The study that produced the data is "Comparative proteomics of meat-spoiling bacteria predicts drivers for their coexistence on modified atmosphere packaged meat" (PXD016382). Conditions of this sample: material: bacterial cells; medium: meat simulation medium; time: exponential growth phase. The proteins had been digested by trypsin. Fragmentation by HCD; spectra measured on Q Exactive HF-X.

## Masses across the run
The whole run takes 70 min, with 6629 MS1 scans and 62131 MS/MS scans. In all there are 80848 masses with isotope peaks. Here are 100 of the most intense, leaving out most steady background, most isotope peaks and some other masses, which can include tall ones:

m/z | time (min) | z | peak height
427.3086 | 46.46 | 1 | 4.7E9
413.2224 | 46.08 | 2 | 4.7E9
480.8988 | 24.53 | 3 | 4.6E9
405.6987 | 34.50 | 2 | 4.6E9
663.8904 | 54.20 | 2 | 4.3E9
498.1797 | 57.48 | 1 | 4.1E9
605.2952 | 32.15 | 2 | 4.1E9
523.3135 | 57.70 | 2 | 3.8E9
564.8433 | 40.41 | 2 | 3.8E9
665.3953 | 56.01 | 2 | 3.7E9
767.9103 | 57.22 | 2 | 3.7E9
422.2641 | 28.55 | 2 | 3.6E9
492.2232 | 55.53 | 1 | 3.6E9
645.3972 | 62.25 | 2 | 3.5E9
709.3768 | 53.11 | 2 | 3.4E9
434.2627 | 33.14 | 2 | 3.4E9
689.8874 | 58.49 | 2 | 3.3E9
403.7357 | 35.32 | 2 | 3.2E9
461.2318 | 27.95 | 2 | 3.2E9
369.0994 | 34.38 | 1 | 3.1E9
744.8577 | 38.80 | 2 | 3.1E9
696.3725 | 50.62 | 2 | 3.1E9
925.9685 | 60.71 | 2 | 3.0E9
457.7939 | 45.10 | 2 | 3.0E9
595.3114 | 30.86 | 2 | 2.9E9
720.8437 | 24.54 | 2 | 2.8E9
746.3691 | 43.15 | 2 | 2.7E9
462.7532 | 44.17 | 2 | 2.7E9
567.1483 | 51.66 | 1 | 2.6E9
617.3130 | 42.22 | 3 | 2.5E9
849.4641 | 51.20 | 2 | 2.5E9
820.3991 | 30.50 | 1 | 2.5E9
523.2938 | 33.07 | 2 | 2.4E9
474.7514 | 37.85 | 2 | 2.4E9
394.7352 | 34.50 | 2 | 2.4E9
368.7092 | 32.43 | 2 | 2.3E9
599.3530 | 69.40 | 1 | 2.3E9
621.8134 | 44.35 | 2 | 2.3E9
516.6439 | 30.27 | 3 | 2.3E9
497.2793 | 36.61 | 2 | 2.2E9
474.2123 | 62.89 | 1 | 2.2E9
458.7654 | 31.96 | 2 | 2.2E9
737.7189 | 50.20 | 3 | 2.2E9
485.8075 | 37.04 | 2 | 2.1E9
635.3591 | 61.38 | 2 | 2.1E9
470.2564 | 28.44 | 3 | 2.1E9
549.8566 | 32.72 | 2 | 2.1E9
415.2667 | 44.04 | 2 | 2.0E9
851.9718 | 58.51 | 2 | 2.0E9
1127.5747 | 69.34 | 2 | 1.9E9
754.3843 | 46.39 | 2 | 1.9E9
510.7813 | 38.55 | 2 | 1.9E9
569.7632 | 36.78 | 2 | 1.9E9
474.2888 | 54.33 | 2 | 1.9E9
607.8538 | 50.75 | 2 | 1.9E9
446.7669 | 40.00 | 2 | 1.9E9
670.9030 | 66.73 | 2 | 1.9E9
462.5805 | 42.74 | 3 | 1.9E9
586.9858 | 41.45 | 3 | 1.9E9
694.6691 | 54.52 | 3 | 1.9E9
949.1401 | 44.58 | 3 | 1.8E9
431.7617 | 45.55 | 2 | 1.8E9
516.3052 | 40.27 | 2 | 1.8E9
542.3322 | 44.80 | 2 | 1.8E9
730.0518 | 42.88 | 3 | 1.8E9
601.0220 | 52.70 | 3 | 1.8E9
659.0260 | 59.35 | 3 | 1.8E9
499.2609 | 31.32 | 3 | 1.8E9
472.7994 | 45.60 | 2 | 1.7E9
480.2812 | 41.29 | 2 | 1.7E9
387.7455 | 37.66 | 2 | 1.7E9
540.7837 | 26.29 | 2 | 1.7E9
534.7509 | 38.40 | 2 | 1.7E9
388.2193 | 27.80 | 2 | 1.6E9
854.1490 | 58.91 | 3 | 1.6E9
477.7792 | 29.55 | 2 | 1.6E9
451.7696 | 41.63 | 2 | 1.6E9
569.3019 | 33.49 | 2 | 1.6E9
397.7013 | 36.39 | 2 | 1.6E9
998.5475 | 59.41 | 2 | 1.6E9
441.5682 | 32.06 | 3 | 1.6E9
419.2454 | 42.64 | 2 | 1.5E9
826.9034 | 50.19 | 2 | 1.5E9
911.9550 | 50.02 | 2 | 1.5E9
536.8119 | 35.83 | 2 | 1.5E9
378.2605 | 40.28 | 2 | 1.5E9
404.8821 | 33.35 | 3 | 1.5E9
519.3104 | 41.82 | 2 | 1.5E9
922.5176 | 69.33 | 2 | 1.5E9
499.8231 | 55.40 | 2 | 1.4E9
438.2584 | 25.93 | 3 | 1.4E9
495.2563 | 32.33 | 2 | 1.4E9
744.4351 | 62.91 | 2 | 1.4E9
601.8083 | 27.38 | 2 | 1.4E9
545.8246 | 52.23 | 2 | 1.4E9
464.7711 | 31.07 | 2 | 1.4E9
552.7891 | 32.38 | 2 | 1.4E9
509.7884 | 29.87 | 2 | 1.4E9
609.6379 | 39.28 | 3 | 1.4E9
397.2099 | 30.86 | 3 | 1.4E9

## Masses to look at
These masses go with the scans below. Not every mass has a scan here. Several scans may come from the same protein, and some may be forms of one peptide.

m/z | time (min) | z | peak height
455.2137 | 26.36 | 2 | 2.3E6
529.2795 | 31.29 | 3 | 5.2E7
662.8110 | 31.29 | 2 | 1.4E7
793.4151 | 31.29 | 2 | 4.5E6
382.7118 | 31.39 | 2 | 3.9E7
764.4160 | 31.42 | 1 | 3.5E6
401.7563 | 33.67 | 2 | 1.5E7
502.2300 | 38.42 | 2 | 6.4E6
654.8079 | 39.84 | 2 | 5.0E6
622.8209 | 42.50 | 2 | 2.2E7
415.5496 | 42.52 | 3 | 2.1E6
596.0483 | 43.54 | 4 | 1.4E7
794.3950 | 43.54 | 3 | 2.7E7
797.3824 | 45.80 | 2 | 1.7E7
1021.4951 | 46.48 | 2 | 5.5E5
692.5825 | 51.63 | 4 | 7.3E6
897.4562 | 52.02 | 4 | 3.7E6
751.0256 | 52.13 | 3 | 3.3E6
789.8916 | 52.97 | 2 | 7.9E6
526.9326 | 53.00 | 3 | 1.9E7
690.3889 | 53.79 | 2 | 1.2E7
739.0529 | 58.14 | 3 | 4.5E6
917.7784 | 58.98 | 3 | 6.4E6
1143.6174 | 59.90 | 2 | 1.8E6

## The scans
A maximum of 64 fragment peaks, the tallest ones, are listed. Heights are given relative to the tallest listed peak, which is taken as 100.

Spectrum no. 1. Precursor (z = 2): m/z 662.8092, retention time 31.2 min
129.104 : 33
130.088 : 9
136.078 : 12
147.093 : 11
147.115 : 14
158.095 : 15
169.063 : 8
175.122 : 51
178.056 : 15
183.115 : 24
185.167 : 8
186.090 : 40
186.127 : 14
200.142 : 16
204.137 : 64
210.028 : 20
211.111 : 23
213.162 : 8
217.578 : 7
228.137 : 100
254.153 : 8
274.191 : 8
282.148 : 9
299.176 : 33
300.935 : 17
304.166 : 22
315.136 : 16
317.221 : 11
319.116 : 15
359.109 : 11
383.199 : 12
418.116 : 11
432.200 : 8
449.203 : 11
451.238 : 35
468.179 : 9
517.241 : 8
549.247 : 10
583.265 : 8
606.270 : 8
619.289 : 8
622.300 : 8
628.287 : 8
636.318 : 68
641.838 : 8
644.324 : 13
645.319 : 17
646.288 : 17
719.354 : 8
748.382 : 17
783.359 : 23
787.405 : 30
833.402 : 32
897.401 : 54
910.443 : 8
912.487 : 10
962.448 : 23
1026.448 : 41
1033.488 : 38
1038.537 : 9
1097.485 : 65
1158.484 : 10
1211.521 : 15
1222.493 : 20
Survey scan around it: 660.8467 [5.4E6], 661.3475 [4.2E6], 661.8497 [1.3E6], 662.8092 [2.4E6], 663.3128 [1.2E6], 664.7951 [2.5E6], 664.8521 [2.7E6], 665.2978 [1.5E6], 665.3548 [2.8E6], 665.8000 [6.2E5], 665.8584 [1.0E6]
Peak assignments: y1 +R = 175.122, y2 +E = 304.166, y3 +F = 451.238, y5 +GQ = 636.318, y6 +M(+15.99) = 783.359, y7 +N = 897.401, y7++ = 449.203, y8 +E = 1026.448, y9 +A = 1097.485, y9++ = 549.247, y10 +N = 1211.521, y10++ = 606.270, b2 +IN = 228.137, b3 +A = 299.176, y1-NH3 = 158.095, y5-NH3 = 619.289, y6-CH4SO = 719.354, y7-CH4SO = 833.402, y8-CH4SO = 962.448, y9-CH4SO = 1033.488, b2-NH3 = 211.111, b3-NH3 = 282.148, a2 = 200.142, internal NA = 186.090, internal NAE = 315.136
Suggested sequence: INAENM(+15.99)GQFER
Chance of being right: 99%

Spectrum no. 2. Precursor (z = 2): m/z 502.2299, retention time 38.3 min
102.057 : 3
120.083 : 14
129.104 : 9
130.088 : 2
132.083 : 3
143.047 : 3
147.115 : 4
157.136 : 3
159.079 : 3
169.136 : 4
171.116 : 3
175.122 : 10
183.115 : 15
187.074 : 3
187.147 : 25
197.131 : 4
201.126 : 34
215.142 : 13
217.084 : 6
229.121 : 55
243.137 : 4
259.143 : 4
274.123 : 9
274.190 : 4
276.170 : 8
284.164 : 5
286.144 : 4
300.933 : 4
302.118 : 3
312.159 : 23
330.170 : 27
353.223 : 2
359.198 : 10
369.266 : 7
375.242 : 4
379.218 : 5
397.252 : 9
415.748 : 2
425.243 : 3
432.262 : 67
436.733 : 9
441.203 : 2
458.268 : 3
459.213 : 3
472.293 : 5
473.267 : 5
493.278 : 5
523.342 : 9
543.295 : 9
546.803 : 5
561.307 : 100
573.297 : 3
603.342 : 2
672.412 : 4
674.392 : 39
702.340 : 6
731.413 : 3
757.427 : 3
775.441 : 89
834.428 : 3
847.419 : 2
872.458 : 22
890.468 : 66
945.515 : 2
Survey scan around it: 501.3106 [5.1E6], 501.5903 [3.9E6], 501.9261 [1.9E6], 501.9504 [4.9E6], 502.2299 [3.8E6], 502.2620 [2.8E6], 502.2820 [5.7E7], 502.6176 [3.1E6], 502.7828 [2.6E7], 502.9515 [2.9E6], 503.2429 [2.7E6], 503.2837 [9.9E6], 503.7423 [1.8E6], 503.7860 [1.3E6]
Peak assignments: y1 +K = 147.115, y3 +PD = 359.198, y4 +V = 458.268, y5 +D = 573.297, y6 +E = 702.340, b2 +DW = 302.118, y1-H2O = 129.104, y1-NH3 = 130.088, a2 = 274.123, imm E = 102.057
Suggested sequence: DWEDVPDK
Chance of being right: 90%

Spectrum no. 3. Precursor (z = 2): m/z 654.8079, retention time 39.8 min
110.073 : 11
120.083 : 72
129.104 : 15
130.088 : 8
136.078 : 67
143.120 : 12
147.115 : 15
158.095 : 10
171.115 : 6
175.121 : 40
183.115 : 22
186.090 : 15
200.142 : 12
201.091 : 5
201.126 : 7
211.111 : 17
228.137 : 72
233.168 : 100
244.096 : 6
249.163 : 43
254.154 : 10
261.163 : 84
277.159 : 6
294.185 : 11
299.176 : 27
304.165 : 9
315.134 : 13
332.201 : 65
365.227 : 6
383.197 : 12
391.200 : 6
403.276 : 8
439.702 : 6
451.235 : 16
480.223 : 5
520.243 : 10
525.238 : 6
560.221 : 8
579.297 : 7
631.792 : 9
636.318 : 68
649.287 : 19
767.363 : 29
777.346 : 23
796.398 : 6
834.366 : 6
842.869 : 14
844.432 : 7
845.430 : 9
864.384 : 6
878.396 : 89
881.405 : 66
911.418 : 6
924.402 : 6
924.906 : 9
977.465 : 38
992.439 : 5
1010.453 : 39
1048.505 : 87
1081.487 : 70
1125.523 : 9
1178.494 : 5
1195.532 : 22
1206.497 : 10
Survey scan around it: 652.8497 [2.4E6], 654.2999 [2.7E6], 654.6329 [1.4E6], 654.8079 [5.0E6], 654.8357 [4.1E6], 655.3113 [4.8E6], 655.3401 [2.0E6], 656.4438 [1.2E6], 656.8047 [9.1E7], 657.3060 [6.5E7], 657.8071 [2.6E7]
Compared with scan 1, this peptide measures about 16.00 Da lighter. Shared peaks include scan 1's b2, b3, y1, y2, y3 and y5. Moved by the same mass: scan 1's y6 to 767.363, y7 to 881.405, y8 to 1010.453, y9 to 1081.487, y10 to 1195.532.
Peak assignments: y1 +R = 175.121, y2 +E = 304.165, y3 +F = 451.235, y4 +Q = 579.297, y5 +G = 636.318, y6 +M = 767.363, y7 +N = 881.405, y8 +E = 1010.453, y9 +A = 1081.487, y10 +N = 1195.532, b2 +IN = 228.137, b3 +A = 299.176, y1-NH3 = 158.095, y7-NH3 = 864.384, y8-H2O = 992.439, b2-NH3 = 211.111, b5-NH3 = 525.238, a2 = 200.142, internal NAE = 315.134, imm F = 120.083
Suggested sequence: INAENMGQFER
Chance of being right: 90%
Likely co-fragmented peptide: FLAVTQEETDR/2 at m/z 654.84, with b2 = 261.163, b3 = 332.201, y3 = 391.200, y4 = 520.243, y5 = 649.287, y6 = 777.346, y7 = 878.396, y8 = 977.465, y9 = 1048.505

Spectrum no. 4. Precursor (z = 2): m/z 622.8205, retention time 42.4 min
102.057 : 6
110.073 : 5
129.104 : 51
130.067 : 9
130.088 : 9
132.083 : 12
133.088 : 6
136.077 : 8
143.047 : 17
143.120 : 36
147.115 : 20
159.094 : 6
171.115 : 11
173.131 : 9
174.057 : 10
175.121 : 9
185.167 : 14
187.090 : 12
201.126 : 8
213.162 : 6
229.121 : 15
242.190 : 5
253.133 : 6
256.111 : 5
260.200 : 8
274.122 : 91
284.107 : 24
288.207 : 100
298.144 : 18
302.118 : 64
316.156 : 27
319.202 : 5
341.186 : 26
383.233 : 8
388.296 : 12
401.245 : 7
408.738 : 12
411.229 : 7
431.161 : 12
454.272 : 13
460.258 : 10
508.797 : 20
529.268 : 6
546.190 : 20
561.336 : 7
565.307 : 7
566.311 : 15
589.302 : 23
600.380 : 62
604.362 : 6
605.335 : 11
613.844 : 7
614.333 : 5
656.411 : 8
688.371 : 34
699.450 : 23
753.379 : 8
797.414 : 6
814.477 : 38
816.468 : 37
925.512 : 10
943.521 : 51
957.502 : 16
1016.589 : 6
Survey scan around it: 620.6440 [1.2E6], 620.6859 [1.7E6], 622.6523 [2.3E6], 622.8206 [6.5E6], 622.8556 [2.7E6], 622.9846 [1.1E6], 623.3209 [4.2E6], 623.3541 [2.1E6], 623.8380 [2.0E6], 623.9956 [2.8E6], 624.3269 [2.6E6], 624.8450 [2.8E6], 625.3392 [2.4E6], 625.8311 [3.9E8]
Compared with scan 2, this peptide measures about 241.18 Da heavier. Recurring here: scan 2's b2 and y1. Moved by the same mass: scan 2's y3 to 600.380 (y5 here), y4 to 699.450 (y6 here), y5 to 814.477 (y7 here), y6 to 943.521 (y8 here).
Peak assignments: y1 +K = 147.115, y2 +I = 260.200, y3 +K = 388.296, y5 +PD = 600.380, y6 +V = 699.450, y7 +D = 814.477, y8 +E = 943.521, y9++ +W = 565.307, b2 +DW = 302.118, b3 +E = 431.161, b4 +D = 546.190, y1-H2O = 129.104, y1-NH3 = 130.088, y2-H2O = 242.190, y8-H2O = 925.512, b2-H2O = 284.107, a2 = 274.122, internal PDK = 341.186, internal PDKI = 454.272, imm E = 102.057, imm W = 159.094
Suggested sequence: DWEDVPDKIK
Chance of being right: 99%

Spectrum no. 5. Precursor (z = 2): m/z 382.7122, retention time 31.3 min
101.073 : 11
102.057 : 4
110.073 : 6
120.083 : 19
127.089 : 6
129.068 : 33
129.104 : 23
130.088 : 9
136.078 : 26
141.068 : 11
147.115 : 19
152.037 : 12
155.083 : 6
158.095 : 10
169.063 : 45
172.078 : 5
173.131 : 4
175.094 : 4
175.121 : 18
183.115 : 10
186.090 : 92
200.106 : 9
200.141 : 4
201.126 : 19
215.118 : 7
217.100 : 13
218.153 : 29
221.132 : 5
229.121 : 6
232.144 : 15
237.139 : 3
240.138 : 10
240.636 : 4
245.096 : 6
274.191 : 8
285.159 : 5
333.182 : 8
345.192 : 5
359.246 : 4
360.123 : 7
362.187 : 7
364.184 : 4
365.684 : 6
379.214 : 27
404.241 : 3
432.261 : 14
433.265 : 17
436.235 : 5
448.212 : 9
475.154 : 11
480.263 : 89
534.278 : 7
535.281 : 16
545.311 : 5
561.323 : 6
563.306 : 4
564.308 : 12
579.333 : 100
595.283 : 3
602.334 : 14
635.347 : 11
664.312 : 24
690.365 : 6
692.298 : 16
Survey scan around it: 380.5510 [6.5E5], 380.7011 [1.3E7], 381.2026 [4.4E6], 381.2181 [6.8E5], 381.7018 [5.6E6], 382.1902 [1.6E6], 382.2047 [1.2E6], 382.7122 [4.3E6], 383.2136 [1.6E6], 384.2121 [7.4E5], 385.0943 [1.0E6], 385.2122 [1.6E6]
Peak assignments: y1 +R = 175.121, y2 +G = 232.144, y3 +F = 379.214, y4 +T = 480.263, y4++ = 240.636, y5 +V = 579.333, b2 +GQ = 186.090, b3 +V = 285.159, y2-NH3 = 215.118, y3-NH3 = 362.187, y5-H2O = 561.323, y6-NH3 = 690.365, y6-H2O++ = 345.192, b2-NH3 = 169.063, a2 = 158.095, internal VT-CO = 173.131, internal VT-H2O = 183.115, internal VT = 201.126, imm Q = 101.073, imm F = 120.083
Suggested sequence: GQVTFGR
Chance of being right: 99%

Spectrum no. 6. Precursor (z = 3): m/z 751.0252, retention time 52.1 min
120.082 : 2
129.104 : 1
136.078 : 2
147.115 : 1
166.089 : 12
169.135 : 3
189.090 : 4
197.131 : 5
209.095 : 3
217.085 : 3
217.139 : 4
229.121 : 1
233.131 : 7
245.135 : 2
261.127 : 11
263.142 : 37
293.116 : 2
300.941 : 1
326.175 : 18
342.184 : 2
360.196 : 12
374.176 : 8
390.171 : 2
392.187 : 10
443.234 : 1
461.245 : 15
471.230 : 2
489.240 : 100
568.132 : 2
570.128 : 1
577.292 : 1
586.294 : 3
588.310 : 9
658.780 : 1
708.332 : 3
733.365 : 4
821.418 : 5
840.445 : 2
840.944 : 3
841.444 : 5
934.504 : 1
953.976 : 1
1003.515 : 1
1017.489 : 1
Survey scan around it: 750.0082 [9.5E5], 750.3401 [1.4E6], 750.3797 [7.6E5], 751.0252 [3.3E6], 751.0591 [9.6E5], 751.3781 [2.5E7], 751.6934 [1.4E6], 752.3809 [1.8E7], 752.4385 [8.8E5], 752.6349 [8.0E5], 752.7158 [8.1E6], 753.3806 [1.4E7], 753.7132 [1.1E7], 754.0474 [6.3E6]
Peak assignments: y1 +K = 147.115, y5 = 577.292, y6 +M = 708.332, y7 +I = 821.418, y8 +I = 934.504, y18++ = 1017.489, b2 +SE = 217.085, b12++ = 658.780, y1-H2O = 129.104, a2 = 189.090
Suggested sequence: SEGSISHIEC(+57.02)DTIIMDDLSK as its M+1 isotope
Chance of being right: 90%

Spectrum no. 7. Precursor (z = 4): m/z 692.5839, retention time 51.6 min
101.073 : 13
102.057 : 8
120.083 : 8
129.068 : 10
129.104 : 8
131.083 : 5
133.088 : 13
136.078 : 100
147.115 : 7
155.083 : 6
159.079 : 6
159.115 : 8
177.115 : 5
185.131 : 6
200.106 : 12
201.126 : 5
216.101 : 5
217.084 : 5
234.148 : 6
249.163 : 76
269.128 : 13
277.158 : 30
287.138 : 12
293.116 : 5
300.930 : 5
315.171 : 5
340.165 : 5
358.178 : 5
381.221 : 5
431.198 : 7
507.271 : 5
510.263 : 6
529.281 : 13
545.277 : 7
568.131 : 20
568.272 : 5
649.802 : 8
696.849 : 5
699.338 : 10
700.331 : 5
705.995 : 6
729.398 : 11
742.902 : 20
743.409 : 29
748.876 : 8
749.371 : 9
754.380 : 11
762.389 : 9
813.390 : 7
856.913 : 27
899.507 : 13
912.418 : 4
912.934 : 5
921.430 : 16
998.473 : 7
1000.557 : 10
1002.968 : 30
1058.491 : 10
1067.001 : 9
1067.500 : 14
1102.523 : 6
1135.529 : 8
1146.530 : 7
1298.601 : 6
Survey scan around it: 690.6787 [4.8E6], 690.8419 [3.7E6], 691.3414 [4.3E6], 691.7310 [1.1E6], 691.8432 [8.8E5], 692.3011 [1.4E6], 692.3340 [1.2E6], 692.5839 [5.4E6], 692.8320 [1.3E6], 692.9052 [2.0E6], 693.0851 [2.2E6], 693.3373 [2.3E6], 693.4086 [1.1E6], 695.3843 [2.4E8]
Peak assignments: y1 +K = 147.115, y2 +S = 234.148, y3 +F = 381.221, y4 +E = 510.263, y8 = 998.473, y9 +H = 1135.529, y9++ = 568.272, y10 +Y = 1298.601, y10++ = 649.802, y11++ +V = 699.338, y12++ +V = 748.876, y13++ +E = 813.390, y14++ +S = 856.913, y15++ +E = 921.430, y16++ +Y = 1002.968, y17++ +Q = 1067.001, y18++ +A = 1102.523, b2 +YL = 277.158, b8 = 762.389, y1-H2O = 129.104, y15-H2O++ = 912.418, y17-NH3++ = 1058.491, b6-H2O = 545.277, a2 = 249.163, internal AG = 129.068, internal AS-CO = 131.083, internal AS = 159.079, internal LA = 185.131, internal AQ = 200.106, internal GAS = 216.101, internal ES = 217.084, internal SAQ-H2O = 269.128, internal SAQ = 287.138, internal YE = 293.116, internal ASAQ = 358.178, imm Q = 101.073, imm E = 102.057, imm F = 120.083, imm Y = 136.078, y12++ isotope = 749.371, y17++ isotope = 1067.500
Suggested sequence: YLAGASAQYESEVVYHNMKDEFSK as its M+1 isotope
Chance of being right: 99%

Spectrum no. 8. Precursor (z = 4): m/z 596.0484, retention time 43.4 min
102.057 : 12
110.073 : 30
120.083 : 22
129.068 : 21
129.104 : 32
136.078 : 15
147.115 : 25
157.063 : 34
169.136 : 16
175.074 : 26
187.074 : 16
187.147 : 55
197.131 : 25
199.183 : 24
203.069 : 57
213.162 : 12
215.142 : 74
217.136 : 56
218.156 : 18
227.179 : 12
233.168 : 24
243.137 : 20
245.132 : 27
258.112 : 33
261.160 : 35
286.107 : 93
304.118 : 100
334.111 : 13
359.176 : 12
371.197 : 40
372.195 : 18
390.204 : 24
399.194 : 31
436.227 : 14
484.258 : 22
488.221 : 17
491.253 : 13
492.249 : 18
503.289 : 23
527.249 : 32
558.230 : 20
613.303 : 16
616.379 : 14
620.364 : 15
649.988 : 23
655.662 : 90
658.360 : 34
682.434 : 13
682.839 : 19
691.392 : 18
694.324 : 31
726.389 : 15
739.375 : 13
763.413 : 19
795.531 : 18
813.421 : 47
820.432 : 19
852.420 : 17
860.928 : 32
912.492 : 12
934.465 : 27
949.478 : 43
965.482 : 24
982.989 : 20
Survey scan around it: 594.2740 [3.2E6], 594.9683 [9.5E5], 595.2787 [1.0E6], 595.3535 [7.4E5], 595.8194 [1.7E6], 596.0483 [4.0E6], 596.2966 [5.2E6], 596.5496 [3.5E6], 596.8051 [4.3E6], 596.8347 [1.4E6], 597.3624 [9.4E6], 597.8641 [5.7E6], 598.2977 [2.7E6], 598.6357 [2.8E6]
Peak assignments: y1 +K = 147.115, y2 +A = 218.156, y4 +HE = 484.258, y5 +E = 613.303, y6 +L = 726.389, y7 +S = 813.421, y8 +V = 912.492, y12++ = 682.839, y15++ +NEI = 860.928, y16++ +F = 934.465, y17++ +P = 982.989, y17+++ = 655.662, b2 +SD = 203.069, b3 +T = 304.118, y1-H2O = 129.104, y15-NH3++ = 852.420, b3-H2O = 286.107, b4-H2O = 399.194, a2 = 175.074, internal PFN = 359.176, internal PFNE = 488.221, imm E = 102.057, imm H = 110.073, imm F = 120.083
Suggested sequence: SDTIPFNEIHNSNVSLEHEAK
Chance of being right: 99%

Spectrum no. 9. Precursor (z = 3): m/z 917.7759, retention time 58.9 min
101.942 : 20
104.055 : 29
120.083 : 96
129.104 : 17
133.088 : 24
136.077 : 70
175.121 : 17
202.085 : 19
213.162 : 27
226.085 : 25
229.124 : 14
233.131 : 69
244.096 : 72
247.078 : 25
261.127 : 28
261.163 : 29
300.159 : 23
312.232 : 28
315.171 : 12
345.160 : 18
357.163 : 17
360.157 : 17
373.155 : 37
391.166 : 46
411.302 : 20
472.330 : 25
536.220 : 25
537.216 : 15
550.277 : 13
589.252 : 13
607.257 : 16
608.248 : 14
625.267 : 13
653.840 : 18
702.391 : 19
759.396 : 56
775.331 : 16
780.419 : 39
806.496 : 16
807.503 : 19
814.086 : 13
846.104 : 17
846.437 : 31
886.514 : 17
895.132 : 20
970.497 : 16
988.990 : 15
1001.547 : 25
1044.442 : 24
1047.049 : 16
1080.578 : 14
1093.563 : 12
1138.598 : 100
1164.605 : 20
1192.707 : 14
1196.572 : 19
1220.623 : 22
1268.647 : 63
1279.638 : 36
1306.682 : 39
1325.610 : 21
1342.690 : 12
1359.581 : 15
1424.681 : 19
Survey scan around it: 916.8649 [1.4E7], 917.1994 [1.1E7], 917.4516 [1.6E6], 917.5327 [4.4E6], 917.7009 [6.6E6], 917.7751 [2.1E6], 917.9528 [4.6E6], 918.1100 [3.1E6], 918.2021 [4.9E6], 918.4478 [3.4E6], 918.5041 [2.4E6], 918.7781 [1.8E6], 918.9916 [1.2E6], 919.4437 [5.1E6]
Peak assignments: y5 = 702.391, y7 +AL = 886.514, y8 +D = 1001.547, y9 +Y = 1164.605, y10 +D = 1279.638, y17++ = 988.990, y20++ +QTW = 1196.572, b5 = 589.252, b6 +W = 775.331, b9 +GPD = 1044.442, b12 +LSD = 1359.581, y1-H2O = 129.104, imm M = 104.055, imm Y = 136.077
Suggested sequence: MPMQTWGPDLSDIDYDALTYYKK
Chance of being right: 90%
Likely co-fragmented peptide: VLVVVESDNDFATLSAR/2 at m/z 917.99, with y1 = 175.121, b2 = 213.162, b3 = 312.232, b4 = 411.302, y12 = 1325.610, y13 = 1424.681

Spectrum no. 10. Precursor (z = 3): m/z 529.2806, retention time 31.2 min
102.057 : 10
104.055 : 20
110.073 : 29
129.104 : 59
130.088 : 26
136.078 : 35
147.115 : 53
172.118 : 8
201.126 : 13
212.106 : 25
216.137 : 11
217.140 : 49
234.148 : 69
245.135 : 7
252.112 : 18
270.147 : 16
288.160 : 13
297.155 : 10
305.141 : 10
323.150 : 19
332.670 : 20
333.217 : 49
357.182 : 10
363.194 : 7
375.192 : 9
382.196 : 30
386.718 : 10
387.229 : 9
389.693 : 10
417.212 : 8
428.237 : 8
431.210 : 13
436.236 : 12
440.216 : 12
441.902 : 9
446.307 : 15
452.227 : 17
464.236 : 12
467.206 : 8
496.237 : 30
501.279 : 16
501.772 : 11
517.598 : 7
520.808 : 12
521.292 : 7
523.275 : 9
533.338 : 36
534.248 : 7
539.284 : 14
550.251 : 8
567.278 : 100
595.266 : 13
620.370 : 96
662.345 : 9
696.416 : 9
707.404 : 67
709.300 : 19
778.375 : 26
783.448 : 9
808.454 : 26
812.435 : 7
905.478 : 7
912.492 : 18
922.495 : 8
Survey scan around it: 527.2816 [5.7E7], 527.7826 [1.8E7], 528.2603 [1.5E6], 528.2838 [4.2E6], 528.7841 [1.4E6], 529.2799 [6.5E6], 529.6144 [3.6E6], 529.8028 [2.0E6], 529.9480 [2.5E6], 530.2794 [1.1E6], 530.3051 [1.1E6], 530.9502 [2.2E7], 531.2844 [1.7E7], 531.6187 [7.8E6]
Peak assignments: y1 +K = 147.115, y2 +S = 234.148, y3 +V = 333.217, y4 +I = 446.307, y5 +S = 533.338, y6 +S = 620.370, y7 +S = 707.404, y8 +T = 808.454, y9 +N = 922.495, b2 +MI = 245.135, b3 +H = 382.196, b4 +N = 496.237, b5 +A = 567.278, b6++ +P = 332.670, b7 +N = 778.375, b7++ = 389.693, b8++ +T = 440.216, y1-H2O = 129.104, y1-NH3 = 130.088, y2-H2O = 216.137, y9-NH3 = 905.478, y10-H2O++ = 501.279, y13-H2O++ = 662.345, b5-NH3 = 550.251, b8-H2O++ = 431.210, a2 = 217.140, a5 = 539.284, precursor-H2O+++ = 523.275, internal SI = 201.126, internal PN = 212.106, internal HN = 252.112, internal SSI-H2O = 270.147, internal SSI = 288.160, internal HNA = 323.150, internal SSSI = 375.192, internal SSIV = 387.229, internal IHNA = 436.236, imm M = 104.055, imm H = 110.073
Suggested sequence: MIHNAPNTSSSIVSK
Chance of being right: 99%
Likely co-fragmented peptide: RLPESISEK/2 at m/z 529.80, with y3 = 363.194, b6 = 696.416, b7 = 783.448, b8 = 912.492

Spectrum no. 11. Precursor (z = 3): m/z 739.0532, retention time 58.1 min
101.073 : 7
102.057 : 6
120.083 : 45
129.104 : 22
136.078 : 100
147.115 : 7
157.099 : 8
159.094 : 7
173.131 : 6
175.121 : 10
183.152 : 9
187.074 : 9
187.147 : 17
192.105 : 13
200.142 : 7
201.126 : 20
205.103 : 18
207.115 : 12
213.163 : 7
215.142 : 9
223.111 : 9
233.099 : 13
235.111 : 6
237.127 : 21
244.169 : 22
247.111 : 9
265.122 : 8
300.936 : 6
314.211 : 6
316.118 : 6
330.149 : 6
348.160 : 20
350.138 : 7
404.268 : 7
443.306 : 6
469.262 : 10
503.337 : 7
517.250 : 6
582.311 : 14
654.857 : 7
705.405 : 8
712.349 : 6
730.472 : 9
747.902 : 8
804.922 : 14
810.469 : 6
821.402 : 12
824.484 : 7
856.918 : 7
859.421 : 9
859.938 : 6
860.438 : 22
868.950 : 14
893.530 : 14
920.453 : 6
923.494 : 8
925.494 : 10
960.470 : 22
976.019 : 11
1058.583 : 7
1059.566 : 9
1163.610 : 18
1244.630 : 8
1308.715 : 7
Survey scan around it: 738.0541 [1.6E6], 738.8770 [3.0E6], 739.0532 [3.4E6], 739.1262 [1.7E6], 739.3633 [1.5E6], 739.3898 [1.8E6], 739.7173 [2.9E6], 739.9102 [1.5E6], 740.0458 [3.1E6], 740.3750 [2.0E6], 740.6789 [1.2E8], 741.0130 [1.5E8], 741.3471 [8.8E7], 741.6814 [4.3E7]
Peak assignments: y1 +R = 175.121, y3 +TK = 404.268, y4 +V = 503.337, y6 +NL = 730.472, y7 +Y = 893.530, y11 = 1308.715, y11++ = 654.857, y12++ +W = 747.902, y13++ +N = 804.922, y14++ +Q = 868.950, y15++ +I = 925.494, y16++ +T = 976.019, b2 +YT = 265.122, y14-H2O++ = 859.938, y14-NH3++ = 860.438, b2-H2O = 247.111, b3-H2O = 348.160, a2 = 237.127, internal LVT = 314.211, imm Q = 101.073, imm Y = 136.078, imm W = 159.094
Suggested sequence: YTTIQNWSDNVYNLVTKR
Chance of being right: 99%

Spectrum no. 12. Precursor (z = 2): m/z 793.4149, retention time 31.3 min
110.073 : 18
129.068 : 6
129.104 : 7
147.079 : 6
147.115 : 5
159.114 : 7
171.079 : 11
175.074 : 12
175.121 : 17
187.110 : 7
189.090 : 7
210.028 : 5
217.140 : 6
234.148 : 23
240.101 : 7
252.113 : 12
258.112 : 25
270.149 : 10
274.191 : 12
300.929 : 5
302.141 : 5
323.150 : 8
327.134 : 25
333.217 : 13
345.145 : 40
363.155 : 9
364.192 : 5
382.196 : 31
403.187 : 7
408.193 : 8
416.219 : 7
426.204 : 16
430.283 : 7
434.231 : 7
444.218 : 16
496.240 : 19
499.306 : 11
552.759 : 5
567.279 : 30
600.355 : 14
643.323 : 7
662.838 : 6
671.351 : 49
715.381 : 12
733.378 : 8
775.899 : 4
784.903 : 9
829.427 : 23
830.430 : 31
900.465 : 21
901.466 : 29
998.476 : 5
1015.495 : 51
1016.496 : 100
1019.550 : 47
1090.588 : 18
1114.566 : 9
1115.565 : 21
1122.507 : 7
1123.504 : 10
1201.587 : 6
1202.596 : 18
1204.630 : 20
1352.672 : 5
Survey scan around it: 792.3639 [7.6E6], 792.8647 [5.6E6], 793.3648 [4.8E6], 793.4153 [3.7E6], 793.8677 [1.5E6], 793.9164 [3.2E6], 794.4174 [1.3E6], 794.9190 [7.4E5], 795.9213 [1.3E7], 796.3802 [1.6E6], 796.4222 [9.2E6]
The same neutral mass as scan 10, at another charge and at about the same time. Shared peaks include that scan's b3, b4, b5, y1, y2 and y3.
Peak assignments: y1 +K = 147.115, y2 +S = 234.148, y3 +V = 333.217, y10 = 1019.550, y11 +A = 1090.588, y12 +N = 1204.630, y13++ +H = 671.351, b3 +MIH = 382.196, b4 +N = 496.240, b5 +A = 567.279, b13 = 1352.672, y1-H2O = 129.104, y13-NH3++ = 662.838, b11-H2O = 1122.507, b11-NH3 = 1123.504, a2 = 217.140, precursor-NH3++ = 784.903, internal HNA = 323.150, internal TSSS = 363.155, imm H = 110.073
Suggested sequence: MIHNAPNTSSSIVSK
Chance of being right: 99%

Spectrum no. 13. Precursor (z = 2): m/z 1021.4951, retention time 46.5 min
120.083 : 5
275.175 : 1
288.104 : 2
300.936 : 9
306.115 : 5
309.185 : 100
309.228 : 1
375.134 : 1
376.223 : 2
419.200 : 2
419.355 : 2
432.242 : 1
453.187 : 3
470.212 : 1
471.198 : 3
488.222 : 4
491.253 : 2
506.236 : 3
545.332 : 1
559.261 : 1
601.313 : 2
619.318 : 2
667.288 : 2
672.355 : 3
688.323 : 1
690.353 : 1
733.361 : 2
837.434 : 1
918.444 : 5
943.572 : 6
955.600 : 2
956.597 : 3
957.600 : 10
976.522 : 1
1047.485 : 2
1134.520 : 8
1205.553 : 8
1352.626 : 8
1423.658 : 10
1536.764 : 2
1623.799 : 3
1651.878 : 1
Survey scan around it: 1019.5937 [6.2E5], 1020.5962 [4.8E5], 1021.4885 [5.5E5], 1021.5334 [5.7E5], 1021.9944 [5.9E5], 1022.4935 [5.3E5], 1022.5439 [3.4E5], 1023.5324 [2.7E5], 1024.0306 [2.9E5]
Peak assignments: y3 +GAK = 275.175, y4 +T = 376.223, y5 +D = 491.253, y7 +NQ = 733.361, y9 +GQ = 918.444, y10 +E = 1047.485, y11 +S = 1134.520, y12 +A = 1205.553, y13 +F = 1352.626, y15 +IA = 1536.764, y16 +S = 1623.799, b3 +GTM(+15.99) = 306.115, b4 +L = 419.200, b5 +S = 506.236, b6 +I = 619.318, b7 +A = 690.353, b8 +F = 837.434, b14 = 1423.658, b3-H2O = 288.104, b5-H2O = 488.222, b6-H2O = 601.313, b7-H2O = 672.355, imm F = 120.083
Suggested sequence: GTM(+15.99)LSIAFASEGQNQDTGAK
Chance of being right: 99%

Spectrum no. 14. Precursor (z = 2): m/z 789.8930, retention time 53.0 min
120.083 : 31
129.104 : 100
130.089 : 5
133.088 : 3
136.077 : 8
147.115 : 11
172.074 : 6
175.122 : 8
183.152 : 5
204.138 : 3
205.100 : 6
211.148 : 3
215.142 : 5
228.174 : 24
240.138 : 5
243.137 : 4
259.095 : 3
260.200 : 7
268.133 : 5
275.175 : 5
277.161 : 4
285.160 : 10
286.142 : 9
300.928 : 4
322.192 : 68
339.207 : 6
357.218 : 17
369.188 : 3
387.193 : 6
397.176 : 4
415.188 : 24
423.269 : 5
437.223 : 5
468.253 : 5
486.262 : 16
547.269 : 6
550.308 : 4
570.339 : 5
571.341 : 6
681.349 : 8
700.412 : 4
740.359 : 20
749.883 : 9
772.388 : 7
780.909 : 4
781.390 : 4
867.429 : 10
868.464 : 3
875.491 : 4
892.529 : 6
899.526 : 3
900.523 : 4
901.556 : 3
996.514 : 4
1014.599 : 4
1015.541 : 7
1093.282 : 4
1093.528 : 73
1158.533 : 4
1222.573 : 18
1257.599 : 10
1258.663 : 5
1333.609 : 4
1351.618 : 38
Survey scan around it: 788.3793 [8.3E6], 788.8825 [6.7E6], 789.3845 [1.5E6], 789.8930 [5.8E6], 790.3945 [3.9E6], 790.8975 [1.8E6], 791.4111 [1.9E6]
Peak assignments: y1 +R = 175.122, y2 +F = 322.192, y3 +D = 437.223, y4 +L = 550.308, y5 +M = 681.349, y6 +W = 867.429, y8 +PE = 1093.528, y8++ = 547.269, y9 +E = 1222.573, y10 +E = 1351.618, y11++ +K = 740.359, b2 +VK = 228.174, b3 +E = 357.218, b4 +E = 486.262, b10 = 1257.599, y10-H2O = 1333.609, b2-NH3 = 211.148, b3-H2O = 339.207, b4-H2O = 468.253, precursor-NH3++ = 781.390, internal EE = 259.095, internal KEE = 387.193, imm F = 120.083
Suggested sequence: VKEEPEWMLDFR
Chance of being right: 99%

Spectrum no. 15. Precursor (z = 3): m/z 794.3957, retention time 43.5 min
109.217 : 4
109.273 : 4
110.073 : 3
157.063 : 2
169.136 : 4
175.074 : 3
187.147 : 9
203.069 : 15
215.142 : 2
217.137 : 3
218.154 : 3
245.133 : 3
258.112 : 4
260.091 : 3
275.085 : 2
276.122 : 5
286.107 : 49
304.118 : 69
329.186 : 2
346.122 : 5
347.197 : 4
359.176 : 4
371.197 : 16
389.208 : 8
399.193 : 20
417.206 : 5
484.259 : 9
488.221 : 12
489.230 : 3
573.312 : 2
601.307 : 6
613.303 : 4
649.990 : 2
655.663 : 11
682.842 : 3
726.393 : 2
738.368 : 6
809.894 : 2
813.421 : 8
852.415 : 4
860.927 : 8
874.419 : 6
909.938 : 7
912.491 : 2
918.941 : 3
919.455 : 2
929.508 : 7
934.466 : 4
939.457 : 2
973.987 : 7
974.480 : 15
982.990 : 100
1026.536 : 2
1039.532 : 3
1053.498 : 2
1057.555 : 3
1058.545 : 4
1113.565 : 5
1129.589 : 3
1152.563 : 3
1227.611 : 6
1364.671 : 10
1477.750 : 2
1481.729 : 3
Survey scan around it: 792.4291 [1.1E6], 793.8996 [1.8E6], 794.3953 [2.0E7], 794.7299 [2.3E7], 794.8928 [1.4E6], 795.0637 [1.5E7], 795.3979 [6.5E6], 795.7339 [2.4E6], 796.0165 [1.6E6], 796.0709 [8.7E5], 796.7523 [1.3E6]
Same neutral mass as scan 8, at another charge and at about the same time. The peaks in common include that scan's y5, y6, y7, y8, y12++, y15++, y16++ and y17++.
Peak assignments: y2 +AK = 218.154, y3 +E = 347.197, y4 +H = 484.259, y5 +E = 613.303, y6 +L = 726.393, y7 +S = 813.421, y8 +V = 912.491, y9 +N = 1026.536, y10 +S = 1113.565, y11 +N = 1227.611, y12 +H = 1364.671, y12++ = 682.842, y13 +I = 1477.750, y15++ +NE = 860.927, y16++ +F = 934.466, y17++ +P = 982.990, y18++ +I = 1039.532, b2 +SD = 203.069, b3 +T = 304.118, b4 +I = 417.206, y3-H2O = 329.186, y15-NH3++ = 852.415, y17-H2O++ = 973.987, y17-NH3++ = 974.480, b3-H2O = 286.107, b4-H2O = 399.193, a2 = 175.074, a3 = 276.122, a4 = 389.208, internal TI-CO = 187.147, internal TI = 215.142, internal PF-CO = 217.137, internal PF = 245.133, internal PFN = 359.176, internal PFNE = 488.221, internal PFNEI = 601.307, internal PFNEIH = 738.368, imm H = 110.073
Suggested sequence: SDTIPFNEIHNSNVSLEHEAK
Chance of being right: 99%

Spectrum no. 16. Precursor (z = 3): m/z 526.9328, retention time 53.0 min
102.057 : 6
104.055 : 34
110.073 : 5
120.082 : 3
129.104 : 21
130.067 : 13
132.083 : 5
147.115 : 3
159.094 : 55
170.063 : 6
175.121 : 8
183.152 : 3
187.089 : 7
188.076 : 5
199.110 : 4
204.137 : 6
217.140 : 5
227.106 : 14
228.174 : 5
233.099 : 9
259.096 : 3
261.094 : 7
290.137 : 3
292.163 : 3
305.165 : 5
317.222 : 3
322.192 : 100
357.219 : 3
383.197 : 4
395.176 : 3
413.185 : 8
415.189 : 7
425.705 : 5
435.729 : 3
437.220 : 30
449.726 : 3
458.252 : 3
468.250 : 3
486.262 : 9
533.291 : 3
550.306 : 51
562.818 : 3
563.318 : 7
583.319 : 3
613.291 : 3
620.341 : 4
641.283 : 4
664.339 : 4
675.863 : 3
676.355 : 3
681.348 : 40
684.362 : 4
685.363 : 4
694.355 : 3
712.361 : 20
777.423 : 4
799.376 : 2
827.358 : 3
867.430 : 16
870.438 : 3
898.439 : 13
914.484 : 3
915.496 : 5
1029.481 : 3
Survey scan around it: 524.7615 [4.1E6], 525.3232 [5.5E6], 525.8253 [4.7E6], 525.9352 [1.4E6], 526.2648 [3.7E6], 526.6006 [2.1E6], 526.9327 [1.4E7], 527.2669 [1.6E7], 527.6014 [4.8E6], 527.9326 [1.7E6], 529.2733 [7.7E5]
The same neutral mass as scan 14, at another charge and at about the same time. Recurring here: that scan's b3, b4, y1, y2, y3, y4, y5 and y6.
Peak assignments: y1 +R = 175.121, y2 +F = 322.192, y3 +D = 437.220, y4 +L = 550.306, y5 +M = 681.348, y6 +W = 867.430, b2 +VK = 228.174, b3 +E = 357.219, b4 +E = 486.262, b5 +P = 583.319, b5++ = 292.163, b6 +E = 712.361, b7 +W = 898.439, b7++ = 449.726, b8 +M = 1029.481, y2-NH3 = 305.165, y6-NH3++ = 425.705, b4-H2O = 468.250, b6-H2O = 694.355, a6 = 684.362, internal EP-CO = 199.110, internal EP = 227.106, internal EE = 259.096, internal PEW-H2O = 395.176, internal PEW = 413.185, imm E = 102.057, imm M = 104.055, imm F = 120.082, imm W = 159.094
Suggested sequence: VKEEPEWMLDFR
Chance of being right: 98%

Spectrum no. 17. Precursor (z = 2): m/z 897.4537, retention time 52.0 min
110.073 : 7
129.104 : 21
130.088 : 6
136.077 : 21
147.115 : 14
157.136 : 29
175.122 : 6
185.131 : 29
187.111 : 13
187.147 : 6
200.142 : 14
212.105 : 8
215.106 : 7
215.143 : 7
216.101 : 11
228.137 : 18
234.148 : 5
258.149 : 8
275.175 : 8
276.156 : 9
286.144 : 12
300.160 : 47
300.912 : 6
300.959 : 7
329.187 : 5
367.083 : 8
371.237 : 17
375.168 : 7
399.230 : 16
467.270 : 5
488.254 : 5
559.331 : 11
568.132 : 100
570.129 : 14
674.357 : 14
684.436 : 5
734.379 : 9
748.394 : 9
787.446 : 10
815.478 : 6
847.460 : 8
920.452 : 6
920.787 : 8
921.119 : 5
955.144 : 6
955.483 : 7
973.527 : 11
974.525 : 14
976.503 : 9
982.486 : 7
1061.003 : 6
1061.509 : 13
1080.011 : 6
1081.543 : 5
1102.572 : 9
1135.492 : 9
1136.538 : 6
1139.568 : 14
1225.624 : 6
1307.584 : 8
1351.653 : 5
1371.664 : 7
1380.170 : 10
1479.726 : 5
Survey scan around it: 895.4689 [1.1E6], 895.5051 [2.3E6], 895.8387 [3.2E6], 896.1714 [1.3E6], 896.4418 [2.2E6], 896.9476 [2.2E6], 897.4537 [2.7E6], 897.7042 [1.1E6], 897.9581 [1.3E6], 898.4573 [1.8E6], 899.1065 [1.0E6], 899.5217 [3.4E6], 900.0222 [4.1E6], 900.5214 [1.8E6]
Peak assignments: y1 +K = 147.115, y3 +GA = 275.175, y6 +GNL = 559.331, y7 +D = 674.357, y8 +I = 787.446, y9 +W = 973.527, y10 +E = 1102.572, b2 +AL = 185.131, y1-H2O = 129.104, y1-NH3 = 130.088, y2-H2O = 200.142, y3-NH3 = 258.149, y4-NH3 = 371.237, a2 = 157.136, internal IDG = 286.144, internal LEG = 300.160, y9 isotope = 974.525
Suggested sequence: ALEGATM(+15.99)EWIDGNLGAK as its M+2 isotope
Chance of being right: 99%

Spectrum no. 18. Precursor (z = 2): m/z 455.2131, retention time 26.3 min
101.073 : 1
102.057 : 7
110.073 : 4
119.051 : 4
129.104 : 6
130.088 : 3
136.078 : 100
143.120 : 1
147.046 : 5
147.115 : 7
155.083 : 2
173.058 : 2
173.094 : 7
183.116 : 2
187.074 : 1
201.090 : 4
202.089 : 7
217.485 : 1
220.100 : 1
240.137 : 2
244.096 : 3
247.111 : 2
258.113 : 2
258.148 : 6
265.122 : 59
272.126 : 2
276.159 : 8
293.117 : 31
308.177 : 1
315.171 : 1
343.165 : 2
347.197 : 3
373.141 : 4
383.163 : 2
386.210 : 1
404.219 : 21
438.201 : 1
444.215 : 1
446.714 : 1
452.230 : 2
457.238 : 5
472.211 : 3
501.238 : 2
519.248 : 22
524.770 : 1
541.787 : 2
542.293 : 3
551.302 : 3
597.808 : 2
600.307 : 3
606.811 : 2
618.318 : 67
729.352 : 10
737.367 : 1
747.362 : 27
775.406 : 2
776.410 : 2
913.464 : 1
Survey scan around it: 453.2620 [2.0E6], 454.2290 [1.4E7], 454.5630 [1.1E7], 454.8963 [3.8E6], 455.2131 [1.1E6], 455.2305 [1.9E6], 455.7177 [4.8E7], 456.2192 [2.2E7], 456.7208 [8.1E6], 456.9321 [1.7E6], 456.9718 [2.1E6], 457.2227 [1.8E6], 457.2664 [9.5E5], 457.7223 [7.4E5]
Peak assignments: y3 +NYR = 452.230, y4 +V = 551.302, y6 +GE = 737.367, b2 +DG = 173.058, imm Y = 136.078
Suggested sequence: DGGEVNYR
Chance of being right: 85%
Alternatives: something unlisted, probability 15%

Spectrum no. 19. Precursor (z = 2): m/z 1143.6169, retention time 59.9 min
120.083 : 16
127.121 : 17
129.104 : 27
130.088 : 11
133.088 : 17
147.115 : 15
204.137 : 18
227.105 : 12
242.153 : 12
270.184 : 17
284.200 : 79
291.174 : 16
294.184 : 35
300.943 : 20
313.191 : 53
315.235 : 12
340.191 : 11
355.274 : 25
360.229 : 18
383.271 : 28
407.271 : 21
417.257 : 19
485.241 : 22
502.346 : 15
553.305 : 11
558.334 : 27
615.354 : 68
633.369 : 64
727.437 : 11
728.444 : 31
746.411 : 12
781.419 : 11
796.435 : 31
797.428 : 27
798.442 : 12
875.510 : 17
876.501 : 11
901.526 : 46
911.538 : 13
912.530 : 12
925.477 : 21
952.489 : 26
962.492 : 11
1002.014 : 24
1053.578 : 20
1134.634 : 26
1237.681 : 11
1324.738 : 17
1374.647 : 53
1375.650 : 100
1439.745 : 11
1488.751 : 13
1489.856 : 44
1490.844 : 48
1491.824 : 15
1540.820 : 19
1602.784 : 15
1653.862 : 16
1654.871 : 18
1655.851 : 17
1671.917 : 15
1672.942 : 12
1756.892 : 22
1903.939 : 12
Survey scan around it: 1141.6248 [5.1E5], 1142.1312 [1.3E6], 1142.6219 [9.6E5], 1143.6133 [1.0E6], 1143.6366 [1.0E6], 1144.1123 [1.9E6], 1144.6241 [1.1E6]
Peak assignments: y1 +K = 147.115, y2 +F = 294.184, y3 +L = 407.271, y5 +PE = 633.369, y6 +Y = 796.435, y7 +E = 925.477, y8 +K = 1053.578, y10 +AL = 1237.681, y11 +S = 1324.738, y12 +D = 1439.745, y13 +T = 1540.820, y14 +D = 1655.851, y15 +T = 1756.892, y16 +F = 1903.939, y16++ = 952.489, y17++ +V = 1002.014, b3 +LGI = 284.200, b4 +V = 383.271, b7 +FTD = 746.411, b9 +TD = 962.492, b15 = 1653.862, y1-H2O = 129.104, y1-NH3 = 130.088, y5-H2O = 615.354, a4 = 355.274, internal GIV = 270.184, internal PEL = 340.191, internal GIVF = 417.257, imm F = 120.083, b15 isotope = 1654.871
Suggested sequence: LGIVFTDTDSALKEYPELFK
Chance of being right: 99%
Likely co-fragmented peptide: AGLQDPSKPLGSFLFLGPTGVGK/2 at m/z 1143.64, with y2 = 204.137, b3 = 242.153, y4 = 360.229, b5 = 485.241, y6 = 558.334, y8 = 728.444, b8 = 797.428, y9 = 875.510, y15 = 1489.856

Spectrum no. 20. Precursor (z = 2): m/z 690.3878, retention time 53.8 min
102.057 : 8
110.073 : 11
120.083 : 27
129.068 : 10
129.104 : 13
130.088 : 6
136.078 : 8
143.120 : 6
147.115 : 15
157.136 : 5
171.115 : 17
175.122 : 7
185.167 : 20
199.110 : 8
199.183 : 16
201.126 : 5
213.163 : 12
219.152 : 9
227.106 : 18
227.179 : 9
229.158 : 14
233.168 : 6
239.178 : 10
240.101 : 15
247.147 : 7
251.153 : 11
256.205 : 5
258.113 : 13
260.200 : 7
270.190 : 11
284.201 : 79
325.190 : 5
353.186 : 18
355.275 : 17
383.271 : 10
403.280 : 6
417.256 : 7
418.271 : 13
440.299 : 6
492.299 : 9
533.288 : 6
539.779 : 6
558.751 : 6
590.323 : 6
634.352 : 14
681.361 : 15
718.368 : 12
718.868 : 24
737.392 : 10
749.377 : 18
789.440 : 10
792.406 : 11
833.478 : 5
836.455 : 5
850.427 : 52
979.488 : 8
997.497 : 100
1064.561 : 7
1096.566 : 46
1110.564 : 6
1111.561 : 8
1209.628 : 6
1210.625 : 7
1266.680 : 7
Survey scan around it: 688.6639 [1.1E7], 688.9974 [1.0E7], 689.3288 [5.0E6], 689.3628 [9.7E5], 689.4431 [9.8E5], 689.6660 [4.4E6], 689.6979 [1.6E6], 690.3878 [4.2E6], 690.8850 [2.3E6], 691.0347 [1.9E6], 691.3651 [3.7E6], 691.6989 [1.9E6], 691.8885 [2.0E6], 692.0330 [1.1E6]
Relative to scan 19, this peptide measures about 906.46 Da lighter. Shared peaks include that scan's b3, b4 and y1. Moved by the same mass: scan 19's y11 to 418.271 (y4 here), y13 to 634.352 (y6 here), y14 to 749.377 (y7 here), y15 to 850.427 (y8 here), y16 to 997.497 (y9 here).
Peak assignments: y1 +K = 147.115, y2 +L = 260.200, y4 +SA = 418.271, y6 +TD = 634.352, y7 +D = 749.377, y8 +T = 850.427, y9 +F = 997.497, y10 +V = 1096.566, y12 +GI = 1266.680, b2 +LG = 171.115, b3 +I = 284.201, b4 +V = 383.271, y1-H2O = 129.104, y1-NH3 = 130.088, y9-H2O = 979.488, y10-H2O++ = 539.779, a2 = 143.120, a3 = 256.205, a4 = 355.275, internal IV-CO = 185.167, internal IV = 213.163, internal VF-CO = 219.152, internal VF = 247.147, internal GIVF = 417.256, imm F = 120.083
Suggested sequence: LGIVFTDTDSALK
Chance of being right: 99%
Likely co-fragmented peptide: HLAVAPEALGM(+15.99)EVFSDQIK/3 at m/z 691.03, with b2 = 251.153, b5 = 492.299, y5 = 590.323, y6 = 737.392, b8 = 789.440

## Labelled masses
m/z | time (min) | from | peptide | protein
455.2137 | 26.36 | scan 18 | DGGEVNYR | sufB
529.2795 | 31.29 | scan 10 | MIHNAPNTSSSIVSK | sufB
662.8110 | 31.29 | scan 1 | INAENM(+15.99)GQFER | sufB
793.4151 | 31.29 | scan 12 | MIHNAPNTSSSIVSK | sufB
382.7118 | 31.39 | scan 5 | GQVTFGR | sufB
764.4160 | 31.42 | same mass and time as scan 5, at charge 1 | GQVTFGR | sufB
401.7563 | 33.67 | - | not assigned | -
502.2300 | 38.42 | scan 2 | DWEDVPDK | sufB
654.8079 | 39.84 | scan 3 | INAENMGQFER | sufB
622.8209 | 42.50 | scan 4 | DWEDVPDKIK | sufB
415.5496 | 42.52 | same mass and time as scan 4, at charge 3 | DWEDVPDKIK | sufB
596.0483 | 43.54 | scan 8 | SDTIPFNEIHNSNVSLEHEAK | sufB
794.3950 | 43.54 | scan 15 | SDTIPFNEIHNSNVSLEHEAK | sufB
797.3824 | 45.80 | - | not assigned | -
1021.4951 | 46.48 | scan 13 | GTM(+15.99)LSIAFASEGQNQDTGAK | sufB
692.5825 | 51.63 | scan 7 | YLAGASAQYESEVVYHNMKDEFSK as its M+1 isotope | sufB
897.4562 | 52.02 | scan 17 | ALEGATM(+15.99)EWIDGNLGAK as its M+2 isotope | sufB
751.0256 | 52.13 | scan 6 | SEGSISHIEC(+57.02)DTIIMDDLSK as its M+1 isotope | sufB
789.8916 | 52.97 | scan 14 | VKEEPEWMLDFR | sufB
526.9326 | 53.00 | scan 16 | VKEEPEWMLDFR | sufB
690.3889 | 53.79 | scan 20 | LGIVFTDTDSALK | sufB
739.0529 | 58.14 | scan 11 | YTTIQNWSDNVYNLVTKR | sufB
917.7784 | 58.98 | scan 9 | MPMQTWGPDLSDIDYDALTYYKK | sufB
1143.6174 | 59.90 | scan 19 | LGIVFTDTDSALKEYPELFK | sufB

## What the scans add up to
- Scans 1, 2, 3, 4, 5, 6, 7, 8, 9, 10, 11, 12, 13, 14, 15, 16, 17, 18, 19 and 20: 16 peptides of Fe-S cluster assembly protein SufB (sufB, A0AAW9K441). These scans cover residues 45-56, 66-88, 96-105, 120-163, 209-219, 263-280, 283-299, 316-350, 355-369 and 371-411 of its 470 residues.